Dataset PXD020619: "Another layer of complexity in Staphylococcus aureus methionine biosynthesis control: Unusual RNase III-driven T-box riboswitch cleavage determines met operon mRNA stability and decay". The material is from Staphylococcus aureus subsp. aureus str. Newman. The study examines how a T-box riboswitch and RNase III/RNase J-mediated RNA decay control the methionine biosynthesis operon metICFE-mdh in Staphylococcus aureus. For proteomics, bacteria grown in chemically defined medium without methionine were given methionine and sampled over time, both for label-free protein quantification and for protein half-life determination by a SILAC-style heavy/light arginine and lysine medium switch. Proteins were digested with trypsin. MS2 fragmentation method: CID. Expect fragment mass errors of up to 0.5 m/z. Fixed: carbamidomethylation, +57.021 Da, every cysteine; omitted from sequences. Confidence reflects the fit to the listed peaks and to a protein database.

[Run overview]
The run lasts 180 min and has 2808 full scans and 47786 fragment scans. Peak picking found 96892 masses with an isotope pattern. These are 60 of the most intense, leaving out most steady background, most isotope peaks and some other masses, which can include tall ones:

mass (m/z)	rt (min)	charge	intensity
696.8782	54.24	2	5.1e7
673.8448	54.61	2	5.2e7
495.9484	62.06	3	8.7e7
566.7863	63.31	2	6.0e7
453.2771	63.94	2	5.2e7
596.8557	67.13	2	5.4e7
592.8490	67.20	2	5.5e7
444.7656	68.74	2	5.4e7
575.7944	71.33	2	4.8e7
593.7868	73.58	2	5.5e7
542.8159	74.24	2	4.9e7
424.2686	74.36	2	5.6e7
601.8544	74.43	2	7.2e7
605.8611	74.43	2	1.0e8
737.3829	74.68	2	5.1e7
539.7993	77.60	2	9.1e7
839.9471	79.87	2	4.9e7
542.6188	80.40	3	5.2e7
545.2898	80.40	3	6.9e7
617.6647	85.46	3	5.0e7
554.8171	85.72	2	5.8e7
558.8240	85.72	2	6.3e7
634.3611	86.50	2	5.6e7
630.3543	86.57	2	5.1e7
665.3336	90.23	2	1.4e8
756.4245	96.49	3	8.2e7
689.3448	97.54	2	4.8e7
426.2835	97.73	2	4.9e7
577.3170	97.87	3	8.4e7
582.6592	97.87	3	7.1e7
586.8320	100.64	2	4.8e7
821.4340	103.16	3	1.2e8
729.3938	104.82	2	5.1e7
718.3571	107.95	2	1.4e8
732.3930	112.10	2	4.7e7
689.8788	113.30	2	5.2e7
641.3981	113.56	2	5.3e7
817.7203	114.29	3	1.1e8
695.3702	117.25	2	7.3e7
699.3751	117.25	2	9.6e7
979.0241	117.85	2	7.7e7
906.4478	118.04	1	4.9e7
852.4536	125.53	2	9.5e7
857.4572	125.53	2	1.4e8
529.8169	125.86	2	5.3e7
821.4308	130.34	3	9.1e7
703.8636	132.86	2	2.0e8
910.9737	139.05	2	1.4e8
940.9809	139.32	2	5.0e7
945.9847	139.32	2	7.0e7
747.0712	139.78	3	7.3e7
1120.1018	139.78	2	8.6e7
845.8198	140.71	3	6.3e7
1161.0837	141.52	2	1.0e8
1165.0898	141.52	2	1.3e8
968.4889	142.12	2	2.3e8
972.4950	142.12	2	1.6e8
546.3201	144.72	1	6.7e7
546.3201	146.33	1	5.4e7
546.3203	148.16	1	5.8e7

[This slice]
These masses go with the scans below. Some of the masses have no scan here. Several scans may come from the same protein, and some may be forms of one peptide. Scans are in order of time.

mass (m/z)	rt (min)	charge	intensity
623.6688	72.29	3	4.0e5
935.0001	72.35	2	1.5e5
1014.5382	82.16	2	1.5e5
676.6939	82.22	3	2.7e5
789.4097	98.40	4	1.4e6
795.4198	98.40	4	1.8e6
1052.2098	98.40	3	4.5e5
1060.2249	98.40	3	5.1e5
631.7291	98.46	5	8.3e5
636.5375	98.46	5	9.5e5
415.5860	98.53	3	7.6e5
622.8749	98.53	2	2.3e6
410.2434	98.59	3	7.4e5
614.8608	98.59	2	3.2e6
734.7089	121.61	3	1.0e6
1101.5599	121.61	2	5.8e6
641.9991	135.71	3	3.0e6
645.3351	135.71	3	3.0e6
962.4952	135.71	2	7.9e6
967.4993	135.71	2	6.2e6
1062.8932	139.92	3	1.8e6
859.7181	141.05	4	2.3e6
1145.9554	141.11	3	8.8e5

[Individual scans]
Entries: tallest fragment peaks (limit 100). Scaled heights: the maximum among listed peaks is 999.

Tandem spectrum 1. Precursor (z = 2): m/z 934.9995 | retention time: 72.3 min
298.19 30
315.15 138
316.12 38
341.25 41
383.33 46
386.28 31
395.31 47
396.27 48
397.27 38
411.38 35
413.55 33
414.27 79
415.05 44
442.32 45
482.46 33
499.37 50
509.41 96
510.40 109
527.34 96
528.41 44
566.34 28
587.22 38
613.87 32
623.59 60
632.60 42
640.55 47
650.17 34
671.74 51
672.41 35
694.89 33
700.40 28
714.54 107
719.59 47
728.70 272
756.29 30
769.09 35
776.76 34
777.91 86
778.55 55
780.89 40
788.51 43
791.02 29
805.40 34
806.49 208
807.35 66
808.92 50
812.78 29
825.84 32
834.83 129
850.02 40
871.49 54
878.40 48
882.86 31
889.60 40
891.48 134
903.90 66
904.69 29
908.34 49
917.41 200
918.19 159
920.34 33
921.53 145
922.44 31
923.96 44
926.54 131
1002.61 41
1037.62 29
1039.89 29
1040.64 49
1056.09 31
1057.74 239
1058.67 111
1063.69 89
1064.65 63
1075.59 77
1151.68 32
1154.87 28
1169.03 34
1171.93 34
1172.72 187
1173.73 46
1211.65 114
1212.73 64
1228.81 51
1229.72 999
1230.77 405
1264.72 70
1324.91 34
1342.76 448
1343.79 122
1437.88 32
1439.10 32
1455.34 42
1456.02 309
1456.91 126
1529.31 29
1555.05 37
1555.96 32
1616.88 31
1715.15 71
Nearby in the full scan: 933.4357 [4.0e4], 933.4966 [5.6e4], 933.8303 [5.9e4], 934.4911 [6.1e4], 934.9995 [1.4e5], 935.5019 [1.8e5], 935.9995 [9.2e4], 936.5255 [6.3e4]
Putative peptide: NSLVLIGDK(+8)DSNYTSVK(+8)
Estimated confidence: 0.99
Source protein: Molybdenum ABC transporter, periplasmic molybdate-binding protein (modA, A0A0H3K9Z9)
What each peak is:
298.19,b3-NH3
315.15,b3
341.25,y3
386.28,a4
396.27,b4-H2O
414.27,b4
442.32,y4
499.37,a5
509.41,b5-H2O
510.40,b5-NH3
527.34,b5
528.41,b5 isotope
623.59,b6-NH3
640.55,b6
714.54,b13(2+)
728.70,y13(2+)
777.91,y14(2+)
788.51,y7-H2O
806.49,y7
807.35,y7 isotope
834.83,y15(2+)
921.53,y8
922.44,y8 isotope
1040.64,y9-NH3
1057.74,y9
1058.67,y9 isotope
1063.69,b10
1064.65,b10 isotope
1172.72,y10
1173.73,y10 isotope
1211.65,y11-H2O
1229.72,y11
1230.77,y11 isotope
1264.72,b12
1342.76,y12
1343.79,y12 isotope
1437.88,y13-H2O
1456.02,y13
1456.91,y13 isotope
1555.05,y14
1555.96,y14 isotope

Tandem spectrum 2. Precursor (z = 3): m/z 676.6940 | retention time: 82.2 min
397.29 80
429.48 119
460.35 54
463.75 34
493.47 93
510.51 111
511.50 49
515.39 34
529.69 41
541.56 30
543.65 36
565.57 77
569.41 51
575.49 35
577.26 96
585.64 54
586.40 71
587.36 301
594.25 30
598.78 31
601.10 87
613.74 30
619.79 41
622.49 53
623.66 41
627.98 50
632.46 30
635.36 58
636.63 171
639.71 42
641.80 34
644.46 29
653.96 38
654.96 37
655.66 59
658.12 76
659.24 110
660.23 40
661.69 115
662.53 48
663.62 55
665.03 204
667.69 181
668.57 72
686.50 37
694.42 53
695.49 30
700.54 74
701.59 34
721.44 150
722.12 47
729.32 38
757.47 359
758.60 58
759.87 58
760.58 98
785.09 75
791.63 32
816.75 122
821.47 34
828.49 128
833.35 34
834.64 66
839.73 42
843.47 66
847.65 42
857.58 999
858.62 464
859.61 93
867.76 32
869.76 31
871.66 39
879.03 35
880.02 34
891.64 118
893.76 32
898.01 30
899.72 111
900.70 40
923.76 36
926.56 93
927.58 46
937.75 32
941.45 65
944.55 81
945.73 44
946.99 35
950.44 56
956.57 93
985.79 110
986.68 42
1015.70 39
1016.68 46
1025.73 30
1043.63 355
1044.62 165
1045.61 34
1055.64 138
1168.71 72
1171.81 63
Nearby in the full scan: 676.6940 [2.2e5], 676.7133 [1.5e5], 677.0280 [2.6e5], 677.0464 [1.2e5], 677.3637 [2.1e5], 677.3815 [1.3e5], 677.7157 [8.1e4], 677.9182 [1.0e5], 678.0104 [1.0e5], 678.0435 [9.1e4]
Putative peptide: M(ox)VNVILDKEAAAGLPEDVK
Estimated confidence: 0.99
Source protein: Uncharacterized protein (NWMN_1746, A0A0H3KHB9)
What each peak is:
460.35,b4
587.36,y5
601.10,b11(2+)
636.63,b12(2+)
665.03,b13(2+)
686.50,b6
700.54,y6
701.59,y6 isotope
721.44,b14(2+)
757.47,y7
758.60,y7 isotope
828.49,y8
891.64,y17(2+)
899.72,y9
900.70,y9 isotope

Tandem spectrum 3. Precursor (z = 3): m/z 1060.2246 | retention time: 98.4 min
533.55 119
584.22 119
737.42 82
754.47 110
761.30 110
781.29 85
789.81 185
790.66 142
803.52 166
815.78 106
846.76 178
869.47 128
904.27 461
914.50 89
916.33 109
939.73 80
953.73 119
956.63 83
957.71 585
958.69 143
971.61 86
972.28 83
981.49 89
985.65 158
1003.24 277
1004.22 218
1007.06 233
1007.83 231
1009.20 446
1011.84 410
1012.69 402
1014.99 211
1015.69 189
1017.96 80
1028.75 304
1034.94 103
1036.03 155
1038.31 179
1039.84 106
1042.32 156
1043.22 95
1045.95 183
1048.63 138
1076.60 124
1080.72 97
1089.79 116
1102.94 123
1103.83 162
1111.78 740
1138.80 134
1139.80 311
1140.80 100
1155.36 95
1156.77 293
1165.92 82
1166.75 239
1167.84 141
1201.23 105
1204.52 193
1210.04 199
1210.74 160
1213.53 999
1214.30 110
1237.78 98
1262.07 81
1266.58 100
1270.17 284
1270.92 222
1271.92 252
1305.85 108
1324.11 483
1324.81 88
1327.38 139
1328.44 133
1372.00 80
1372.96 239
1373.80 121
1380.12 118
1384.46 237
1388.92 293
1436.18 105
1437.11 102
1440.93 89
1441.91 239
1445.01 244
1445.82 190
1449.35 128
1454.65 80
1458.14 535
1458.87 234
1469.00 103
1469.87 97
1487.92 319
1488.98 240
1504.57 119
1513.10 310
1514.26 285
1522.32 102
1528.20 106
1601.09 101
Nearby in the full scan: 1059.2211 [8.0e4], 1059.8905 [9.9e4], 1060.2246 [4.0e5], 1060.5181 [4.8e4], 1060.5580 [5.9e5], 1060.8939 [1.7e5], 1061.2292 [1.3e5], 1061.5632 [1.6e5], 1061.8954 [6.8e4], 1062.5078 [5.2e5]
Putative peptide: K(+8)QFNNNPTTIAGFHLDTDQAPVLDELK(+8)K(+8)
Estimated confidence: 0.99
Source protein: Uncharacterized protein (NWMN_1746, A0A0H3KHB9)
What each peak is:
533.55,y4
754.47,b6
846.76,b15(2+)
904.27,b16(2+)
939.73,y8-H2O
957.71,y8
958.69,y8 isotope
971.61,y17(2+)
1007.06,y18(2+)
1009.20,b27(3+)
1028.75,y9
1111.78,b20(2+)
1139.80,y10-NH3
1140.80,y10-NH3 isotope
1156.77,y10
1166.75,b10
1167.84,b10 isotope
1213.53,y22(2+)
1237.78,b11
1271.92,y11
1324.11,b24(2+)
1327.38,y24(2+)
1372.96,y12
1373.80,y12 isotope
1384.46,y25(2+)
1441.91,b13
1445.01,b26(2+)
1458.14,y26(2+)
1487.92,y13
1488.98,y13 isotope
1513.10,b27(2+)
1601.09,y14

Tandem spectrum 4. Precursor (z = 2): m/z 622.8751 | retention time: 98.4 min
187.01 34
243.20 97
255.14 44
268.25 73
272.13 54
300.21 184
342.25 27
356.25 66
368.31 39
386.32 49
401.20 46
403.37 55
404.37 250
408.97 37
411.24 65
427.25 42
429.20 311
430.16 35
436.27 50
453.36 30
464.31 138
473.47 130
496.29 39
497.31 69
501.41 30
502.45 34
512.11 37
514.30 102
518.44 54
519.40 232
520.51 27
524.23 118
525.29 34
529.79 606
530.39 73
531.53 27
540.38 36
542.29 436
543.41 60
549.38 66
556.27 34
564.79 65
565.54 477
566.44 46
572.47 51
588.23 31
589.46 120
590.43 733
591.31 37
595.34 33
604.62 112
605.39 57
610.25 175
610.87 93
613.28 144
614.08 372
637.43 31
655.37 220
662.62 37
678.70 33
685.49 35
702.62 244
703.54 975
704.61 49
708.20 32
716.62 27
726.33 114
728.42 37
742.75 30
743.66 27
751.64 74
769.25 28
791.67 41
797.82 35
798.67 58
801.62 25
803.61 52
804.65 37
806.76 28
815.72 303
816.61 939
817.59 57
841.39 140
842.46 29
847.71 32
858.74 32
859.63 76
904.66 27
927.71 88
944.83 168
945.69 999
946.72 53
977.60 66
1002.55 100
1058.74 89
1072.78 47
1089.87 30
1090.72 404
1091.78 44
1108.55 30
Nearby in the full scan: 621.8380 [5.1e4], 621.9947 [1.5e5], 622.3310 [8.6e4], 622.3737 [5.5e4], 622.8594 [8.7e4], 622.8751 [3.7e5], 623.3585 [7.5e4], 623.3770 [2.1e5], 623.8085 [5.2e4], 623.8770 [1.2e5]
Putative peptide: DAIELIADK(+8)IK(+8)
Estimated confidence: 0.99
Source protein: Uncharacterized protein (NWMN_1746, A0A0H3KHB9)
What each peak is:
268.25,y2
272.13,a3
300.21,b3
386.32,y3-H2O
401.20,a4
404.37,y3
411.24,b4-H2O
429.20,b4
430.16,b4 isotope
464.31,y8-H2O(2+)
473.47,y8(2+)
501.41,y4-H2O
514.30,a5
519.40,y4
520.51,y4 isotope
524.23,b5-H2O
525.29,b5-H2O isotope
529.79,y9(2+)
542.29,b5
543.41,b5 isotope
565.54,y10(2+)
572.47,y5-H2O
590.43,y5
591.31,y5 isotope
614.08,p-H2O(2+)
637.43,b6-H2O
655.37,b6
685.49,y6-H2O
703.54,y6
704.61,y6 isotope
726.33,b7
798.67,y7-H2O
816.61,y7
817.59,y7 isotope
841.39,b8
842.46,b8 isotope
927.71,y8-H2O
945.69,y8
946.72,y8 isotope
977.60,b9
1058.74,y9
1090.72,b10
1091.78,b10 isotope

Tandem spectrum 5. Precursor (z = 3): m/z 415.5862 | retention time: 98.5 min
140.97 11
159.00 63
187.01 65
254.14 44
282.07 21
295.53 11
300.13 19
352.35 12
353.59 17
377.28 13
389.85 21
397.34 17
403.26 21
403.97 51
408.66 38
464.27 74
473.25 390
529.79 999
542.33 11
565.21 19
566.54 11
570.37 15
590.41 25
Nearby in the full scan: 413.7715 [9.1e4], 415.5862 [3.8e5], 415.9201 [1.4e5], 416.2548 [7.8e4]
Same neutral mass as scan 4, at another charge and at about the same time. Recurring here: that scan's y5, y8(2+) and y9(2+).
Putative peptide: DAIELIADK(+8)IK(+8)
Estimated confidence: 0.99
Source protein: Uncharacterized protein (NWMN_1746, A0A0H3KHB9)
What each peak is:
159.00,a2
187.01,b2
282.07,b3-H2O
408.66,y7(2+)
464.27,y8-H2O(2+)
473.25,y8(2+)
529.79,y9(2+)
590.41,y5

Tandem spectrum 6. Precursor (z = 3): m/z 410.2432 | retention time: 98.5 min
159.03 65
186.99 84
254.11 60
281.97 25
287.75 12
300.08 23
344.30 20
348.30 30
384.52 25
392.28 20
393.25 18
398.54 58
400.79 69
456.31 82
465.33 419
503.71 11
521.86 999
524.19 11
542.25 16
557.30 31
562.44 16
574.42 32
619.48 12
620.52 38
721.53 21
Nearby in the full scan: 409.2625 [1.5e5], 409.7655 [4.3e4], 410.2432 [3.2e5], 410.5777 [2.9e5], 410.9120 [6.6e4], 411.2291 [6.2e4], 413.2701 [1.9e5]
Against scan 4, this peptide measures about 16.03 Da lighter. The peaks in common include scan 4's b3 and b5. Moved by the same mass, divided by the ion's charge: scan 4's y5 to 574.42, y8(2+) to 465.33, y9(2+) to 521.86.
Putative peptide: DAIELIADKIK
Estimated confidence: 0.99
Source protein: Uncharacterized protein (NWMN_1746, A0A0H3KHB9)
What each peak is:
159.03,a2
186.99,b2
300.08,b3
348.30,y9(3+)
400.79,y7(2+)
456.31,y8-H2O(2+)
465.33,y8(2+)
521.86,y9(2+)
542.25,b5
574.42,y5

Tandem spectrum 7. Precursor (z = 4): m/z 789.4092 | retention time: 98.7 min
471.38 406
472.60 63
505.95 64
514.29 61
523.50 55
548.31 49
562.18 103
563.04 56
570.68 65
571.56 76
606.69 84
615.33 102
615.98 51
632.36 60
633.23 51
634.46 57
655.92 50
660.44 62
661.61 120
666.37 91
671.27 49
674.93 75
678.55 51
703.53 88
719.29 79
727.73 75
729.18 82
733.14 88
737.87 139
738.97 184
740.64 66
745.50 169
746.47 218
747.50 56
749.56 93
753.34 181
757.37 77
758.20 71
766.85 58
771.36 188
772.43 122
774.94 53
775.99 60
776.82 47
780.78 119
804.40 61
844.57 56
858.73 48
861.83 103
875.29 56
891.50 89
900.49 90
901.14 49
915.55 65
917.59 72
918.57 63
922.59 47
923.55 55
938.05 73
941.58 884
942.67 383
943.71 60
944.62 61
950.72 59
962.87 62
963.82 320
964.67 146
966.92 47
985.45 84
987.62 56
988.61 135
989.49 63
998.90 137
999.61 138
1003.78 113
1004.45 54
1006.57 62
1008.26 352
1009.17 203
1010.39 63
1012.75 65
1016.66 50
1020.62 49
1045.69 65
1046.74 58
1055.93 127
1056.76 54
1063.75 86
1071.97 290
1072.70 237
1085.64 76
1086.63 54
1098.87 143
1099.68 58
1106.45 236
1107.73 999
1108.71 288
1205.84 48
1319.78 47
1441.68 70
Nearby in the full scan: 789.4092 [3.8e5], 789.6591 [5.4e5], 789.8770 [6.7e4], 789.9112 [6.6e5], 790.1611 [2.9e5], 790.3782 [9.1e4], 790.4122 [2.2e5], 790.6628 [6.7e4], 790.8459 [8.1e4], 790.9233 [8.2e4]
Putative peptide: KQFNNNPTTIAGFHLDTDQAPVLDELKK
Estimated confidence: 0.99
Source protein: Uncharacterized protein (NWMN_1746, A0A0H3KHB9)
What each peak is:
471.38,y8(2+)
737.87,y20(3+)
738.97,b20(3+)
745.50,y6
746.47,b6
747.50,b6 isotope
844.57,y7
861.83,y15(2+)
941.58,y8
942.67,y8 isotope
944.62,b8
963.82,y17(2+)
998.90,y18(2+) or b18-H2O(2+)
1003.78,b27(3+) or y27-H2O(3+)
1008.26,b18(2+)
1012.75,y9
1045.69,b9
1055.93,y19(2+)
1071.97,b19(2+)
1106.45,y20(2+)
1107.73,b20(2+)

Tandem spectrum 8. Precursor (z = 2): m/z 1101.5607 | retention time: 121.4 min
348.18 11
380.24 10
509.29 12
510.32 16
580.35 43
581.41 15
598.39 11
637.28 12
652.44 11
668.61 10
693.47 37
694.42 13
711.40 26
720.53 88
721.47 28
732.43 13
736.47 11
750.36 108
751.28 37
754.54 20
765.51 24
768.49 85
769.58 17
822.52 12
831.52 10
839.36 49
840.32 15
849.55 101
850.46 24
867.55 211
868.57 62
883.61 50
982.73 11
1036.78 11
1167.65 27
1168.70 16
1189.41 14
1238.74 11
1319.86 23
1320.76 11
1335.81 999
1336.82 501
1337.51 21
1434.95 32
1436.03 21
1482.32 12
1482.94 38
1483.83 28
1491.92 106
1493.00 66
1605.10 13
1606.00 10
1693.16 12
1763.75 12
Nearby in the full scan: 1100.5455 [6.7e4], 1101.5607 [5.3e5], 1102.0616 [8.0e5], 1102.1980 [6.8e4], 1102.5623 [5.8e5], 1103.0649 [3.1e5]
Putative peptide: SYFEALGVPAGQVYPIAYEK
Estimated confidence: 0.99
Source protein: Uncharacterized protein (NWMN_1746, A0A0H3KHB9)
What each peak is:
380.24,b3-H2O
509.29,b4-H2O
580.35,b5-H2O
581.41,b5-H2O isotope
598.39,b5
693.47,b6-H2O
694.42,b6-H2O isotope
711.40,b6
720.53,y6
721.47,y6 isotope
750.36,b7-H2O
751.28,b7-H2O isotope
768.49,b7
769.58,b7 isotope
849.55,b8-H2O
850.46,b8-H2O isotope
867.55,b8
868.57,b8 isotope
883.61,y7
1167.65,y10
1168.70,y10 isotope
1319.86,b13
1320.76,b13 isotope
1335.81,y12
1336.82,y12 isotope
1434.95,y13
1436.03,y13 isotope
1482.94,b14
1483.83,b14 isotope
1491.92,y14
1493.00,y14 isotope

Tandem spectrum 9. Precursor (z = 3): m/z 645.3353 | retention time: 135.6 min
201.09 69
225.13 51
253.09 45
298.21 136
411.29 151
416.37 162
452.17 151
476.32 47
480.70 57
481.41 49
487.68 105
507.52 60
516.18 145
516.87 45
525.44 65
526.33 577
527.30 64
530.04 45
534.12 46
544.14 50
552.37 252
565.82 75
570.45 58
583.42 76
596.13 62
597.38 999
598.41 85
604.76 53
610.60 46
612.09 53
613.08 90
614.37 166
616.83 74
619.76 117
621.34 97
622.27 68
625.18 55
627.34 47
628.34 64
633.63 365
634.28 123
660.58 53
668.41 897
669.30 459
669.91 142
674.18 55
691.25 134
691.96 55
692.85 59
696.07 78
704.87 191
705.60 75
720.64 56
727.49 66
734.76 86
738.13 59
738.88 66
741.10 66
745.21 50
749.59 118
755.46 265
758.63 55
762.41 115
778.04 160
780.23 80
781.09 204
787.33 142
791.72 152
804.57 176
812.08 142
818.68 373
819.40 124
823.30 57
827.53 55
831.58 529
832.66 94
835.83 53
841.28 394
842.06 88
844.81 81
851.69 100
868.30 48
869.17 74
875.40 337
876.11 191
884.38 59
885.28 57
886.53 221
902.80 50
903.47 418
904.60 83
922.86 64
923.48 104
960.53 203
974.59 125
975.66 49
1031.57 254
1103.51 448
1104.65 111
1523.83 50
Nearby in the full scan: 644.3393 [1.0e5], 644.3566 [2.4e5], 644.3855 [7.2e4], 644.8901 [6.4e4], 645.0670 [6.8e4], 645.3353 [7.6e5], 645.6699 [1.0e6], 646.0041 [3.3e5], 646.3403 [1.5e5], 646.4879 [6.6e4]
Putative peptide: VFDNSQLVAEYAADIIR(+10)
Estimated confidence: 0.99
Source protein: Uncharacterized protein (NWMN_1746, A0A0H3KHB9)
What each peak is:
298.21,y2
411.29,y3
416.37,y7(2+)
452.17,b8(2+)
476.32,b4
480.70,y8(2+)
487.68,b9(2+)
516.18,y9(2+)
526.33,y4
527.30,y4 isotope
552.37,b10(2+)
565.82,y10(2+)
597.38,y5
598.41,y5 isotope
633.63,b11(2+)
668.41,y6
691.25,b6
704.87,b13(2+)
762.41,b14(2+)
778.04,y14-H2O(2+)
787.33,b7-NH3 or y14(2+)
818.68,b15(2+)
831.58,y7
832.66,y7 isotope
844.81,y15(2+)
875.40,b16(2+)
903.47,b8
904.60,b8 isotope
960.53,y8
974.59,b9
975.66,b9 isotope
1031.57,y9
1103.51,b10
1104.65,b10 isotope
1523.83,b14

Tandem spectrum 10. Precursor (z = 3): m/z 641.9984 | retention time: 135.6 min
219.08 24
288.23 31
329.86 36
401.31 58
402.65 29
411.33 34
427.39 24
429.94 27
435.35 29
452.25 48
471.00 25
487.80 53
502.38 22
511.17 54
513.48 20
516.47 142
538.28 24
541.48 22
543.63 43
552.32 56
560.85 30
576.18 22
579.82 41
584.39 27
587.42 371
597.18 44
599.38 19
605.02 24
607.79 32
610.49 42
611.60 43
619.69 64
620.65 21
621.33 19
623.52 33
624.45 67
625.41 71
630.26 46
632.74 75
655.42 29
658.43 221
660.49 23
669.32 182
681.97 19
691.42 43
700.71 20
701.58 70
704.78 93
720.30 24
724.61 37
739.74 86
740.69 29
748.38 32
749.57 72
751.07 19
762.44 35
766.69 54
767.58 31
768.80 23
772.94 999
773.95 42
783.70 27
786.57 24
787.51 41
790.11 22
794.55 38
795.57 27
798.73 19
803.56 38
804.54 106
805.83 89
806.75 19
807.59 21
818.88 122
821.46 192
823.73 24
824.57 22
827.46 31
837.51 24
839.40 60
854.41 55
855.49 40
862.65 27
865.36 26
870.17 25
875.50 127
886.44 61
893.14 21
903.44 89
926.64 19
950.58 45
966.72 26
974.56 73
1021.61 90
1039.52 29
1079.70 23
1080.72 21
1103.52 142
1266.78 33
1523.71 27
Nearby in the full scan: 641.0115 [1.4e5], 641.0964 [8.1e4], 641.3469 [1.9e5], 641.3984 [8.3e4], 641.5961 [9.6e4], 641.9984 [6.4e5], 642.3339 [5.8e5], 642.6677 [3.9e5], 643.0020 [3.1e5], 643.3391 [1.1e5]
Relative to scan 9, this peptide measures about 10.01 Da lighter. The peaks in common include that scan's b9, b9(2+), b10, b13(2+), b14, b14(2+), b15(2+) and b16(2+). Moved by the same mass: scan 9's y2 to 288.23, y3 to 401.31, y4 to 516.47, y5 to 587.42, y6 to 658.43.
Putative peptide: VFDNSQLVAEYAADIIR
Estimated confidence: 0.99
Source protein: Uncharacterized protein (NWMN_1746, A0A0H3KHB9)
What each peak is:
288.23,y2
401.31,y3
452.25,b8(2+)
487.80,b9(2+)
516.47,y4
560.85,y10(2+)
587.42,y5
658.43,y6
669.32,b12(2+)
691.42,b6
704.78,b13(2+)
762.44,b14(2+)
772.94,y14-H2O(2+)
804.54,b7 or y7-NH3
818.88,b15(2+)
821.46,y7
875.50,b16(2+)
903.44,b8
950.58,y8
974.56,b9
1021.61,y9
1103.52,b10
1266.78,b11
1523.71,b14

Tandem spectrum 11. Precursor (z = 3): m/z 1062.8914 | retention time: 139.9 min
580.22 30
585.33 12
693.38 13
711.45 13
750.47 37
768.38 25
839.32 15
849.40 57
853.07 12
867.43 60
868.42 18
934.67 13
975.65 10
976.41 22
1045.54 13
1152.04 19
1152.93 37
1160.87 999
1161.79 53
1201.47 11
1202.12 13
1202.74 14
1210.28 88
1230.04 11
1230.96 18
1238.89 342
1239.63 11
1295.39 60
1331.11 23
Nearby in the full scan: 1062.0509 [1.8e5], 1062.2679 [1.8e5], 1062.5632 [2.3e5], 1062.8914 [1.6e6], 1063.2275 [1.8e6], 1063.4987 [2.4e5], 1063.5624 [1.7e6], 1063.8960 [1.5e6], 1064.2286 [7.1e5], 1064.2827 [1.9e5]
Putative peptide: SYFEALGVPAGQVYPIAYEK(+8)DAIELIADK(+8)
Estimated confidence: 0.90
Source protein: Uncharacterized protein (NWMN_1746, A0A0H3KHB9)
What each peak is:
580.22,b5-H2O
750.47,b7-H2O
768.38,b7
849.40,b8-H2O
867.43,b8
868.42,b8 isotope
1160.87,y21(2+)
1210.28,y22(2+)
1238.89,y23(2+)
1295.39,y24(2+)
1331.11,y25(2+)

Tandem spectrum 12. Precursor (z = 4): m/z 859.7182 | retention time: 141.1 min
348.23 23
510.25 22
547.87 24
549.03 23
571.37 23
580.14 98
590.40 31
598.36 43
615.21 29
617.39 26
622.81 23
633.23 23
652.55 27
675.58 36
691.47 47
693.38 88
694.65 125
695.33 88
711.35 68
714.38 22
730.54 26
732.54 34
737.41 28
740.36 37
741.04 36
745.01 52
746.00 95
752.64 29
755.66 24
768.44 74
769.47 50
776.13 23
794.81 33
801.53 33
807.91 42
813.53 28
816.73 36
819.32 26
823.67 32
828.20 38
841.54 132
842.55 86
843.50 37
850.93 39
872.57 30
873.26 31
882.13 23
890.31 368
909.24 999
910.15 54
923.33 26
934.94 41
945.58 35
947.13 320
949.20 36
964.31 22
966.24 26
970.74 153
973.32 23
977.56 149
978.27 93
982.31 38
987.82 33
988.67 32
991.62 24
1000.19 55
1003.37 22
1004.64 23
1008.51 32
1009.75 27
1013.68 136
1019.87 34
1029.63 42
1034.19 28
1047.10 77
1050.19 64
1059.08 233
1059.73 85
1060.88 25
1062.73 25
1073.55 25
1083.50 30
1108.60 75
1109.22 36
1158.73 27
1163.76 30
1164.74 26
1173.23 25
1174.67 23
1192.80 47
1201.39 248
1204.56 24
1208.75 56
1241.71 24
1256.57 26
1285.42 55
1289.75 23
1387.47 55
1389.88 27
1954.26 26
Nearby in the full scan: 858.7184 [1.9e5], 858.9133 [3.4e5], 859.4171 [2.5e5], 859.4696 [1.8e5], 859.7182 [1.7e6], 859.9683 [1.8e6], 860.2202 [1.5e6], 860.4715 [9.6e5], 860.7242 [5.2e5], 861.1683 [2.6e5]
Relative to scan 4, the neutral mass is about 2191.11 Da heavier. The peaks in common include scan 4's y5, y7 and y8.
Putative peptide: SYFEALGVPAGQVYPIAYEK(+8)DAIELIADK(+8)IK(+8)
Estimated confidence: 0.99
Source protein: Uncharacterized protein (NWMN_1746, A0A0H3KHB9)
What each peak is:
580.14,b5-H2O
590.40,y5
598.36,b5
693.38,b6-H2O
711.35,b6
768.44,b7
816.73,y7
872.57,y15(2+)
890.31,y24(3+)
909.24,y25(3+)
945.58,y8
947.13,y26(3+)
970.74,y27(3+)
977.56,y17(2+)
1013.68,y28(3+)
1059.08,y18(2+)
1201.39,y21(2+)
1285.42,y23(2+)
1954.26,y17

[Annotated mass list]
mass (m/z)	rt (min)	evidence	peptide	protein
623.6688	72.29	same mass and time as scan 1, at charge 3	NSLVLIGDK(+8)DSNYTSVK(+8)	modA
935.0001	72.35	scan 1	NSLVLIGDK(+8)DSNYTSVK(+8)	modA
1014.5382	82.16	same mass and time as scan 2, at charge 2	M(ox)VNVILDKEAAAGLPEDVK	Uncharacterized protein (A0A0H3KHB9)
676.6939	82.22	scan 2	M(ox)VNVILDKEAAAGLPEDVK	Uncharacterized protein (A0A0H3KHB9)
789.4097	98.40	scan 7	KQFNNNPTTIAGFHLDTDQAPVLDELKK	Uncharacterized protein (A0A0H3KHB9)
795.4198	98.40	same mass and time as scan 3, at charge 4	K(+8)QFNNNPTTIAGFHLDTDQAPVLDELK(+8)K(+8)	Uncharacterized protein (A0A0H3KHB9)
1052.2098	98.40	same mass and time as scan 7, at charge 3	KQFNNNPTTIAGFHLDTDQAPVLDELKK	Uncharacterized protein (A0A0H3KHB9)
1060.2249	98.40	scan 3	K(+8)QFNNNPTTIAGFHLDTDQAPVLDELK(+8)K(+8)	Uncharacterized protein (A0A0H3KHB9)
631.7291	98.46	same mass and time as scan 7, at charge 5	KQFNNNPTTIAGFHLDTDQAPVLDELKK	Uncharacterized protein (A0A0H3KHB9)
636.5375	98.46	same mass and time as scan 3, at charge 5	K(+8)QFNNNPTTIAGFHLDTDQAPVLDELK(+8)K(+8)	Uncharacterized protein (A0A0H3KHB9)
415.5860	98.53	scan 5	DAIELIADK(+8)IK(+8)	Uncharacterized protein (A0A0H3KHB9)
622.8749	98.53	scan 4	DAIELIADK(+8)IK(+8)	Uncharacterized protein (A0A0H3KHB9)
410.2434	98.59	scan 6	DAIELIADKIK	Uncharacterized protein (A0A0H3KHB9)
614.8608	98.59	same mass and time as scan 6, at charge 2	DAIELIADKIK	Uncharacterized protein (A0A0H3KHB9)
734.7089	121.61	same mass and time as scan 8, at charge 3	SYFEALGVPAGQVYPIAYEK	Uncharacterized protein (A0A0H3KHB9)
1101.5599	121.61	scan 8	SYFEALGVPAGQVYPIAYEK	Uncharacterized protein (A0A0H3KHB9)
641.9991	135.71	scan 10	VFDNSQLVAEYAADIIR	Uncharacterized protein (A0A0H3KHB9)
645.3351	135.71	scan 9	VFDNSQLVAEYAADIIR(+10)	Uncharacterized protein (A0A0H3KHB9)
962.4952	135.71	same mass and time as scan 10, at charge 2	VFDNSQLVAEYAADIIR	Uncharacterized protein (A0A0H3KHB9)
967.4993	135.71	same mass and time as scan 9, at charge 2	VFDNSQLVAEYAADIIR(+10)	Uncharacterized protein (A0A0H3KHB9)
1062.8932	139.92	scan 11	SYFEALGVPAGQVYPIAYEK(+8)DAIELIADK(+8)	Uncharacterized protein (A0A0H3KHB9)
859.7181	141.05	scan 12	SYFEALGVPAGQVYPIAYEK(+8)DAIELIADK(+8)IK(+8)	Uncharacterized protein (A0A0H3KHB9)
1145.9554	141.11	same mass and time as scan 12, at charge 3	SYFEALGVPAGQVYPIAYEK(+8)DAIELIADK(+8)IK(+8)	Uncharacterized protein (A0A0H3KHB9)

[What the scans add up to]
- Scans 2, 3, 4, 5, 6, 7, 8, 9, 10, 11 and 12: 7 peptides of Uncharacterized protein (NWMN_1746, A0A0H3KHB9). These scans cover residues 7-51, 73-103 and 173-191 of its 199 residues.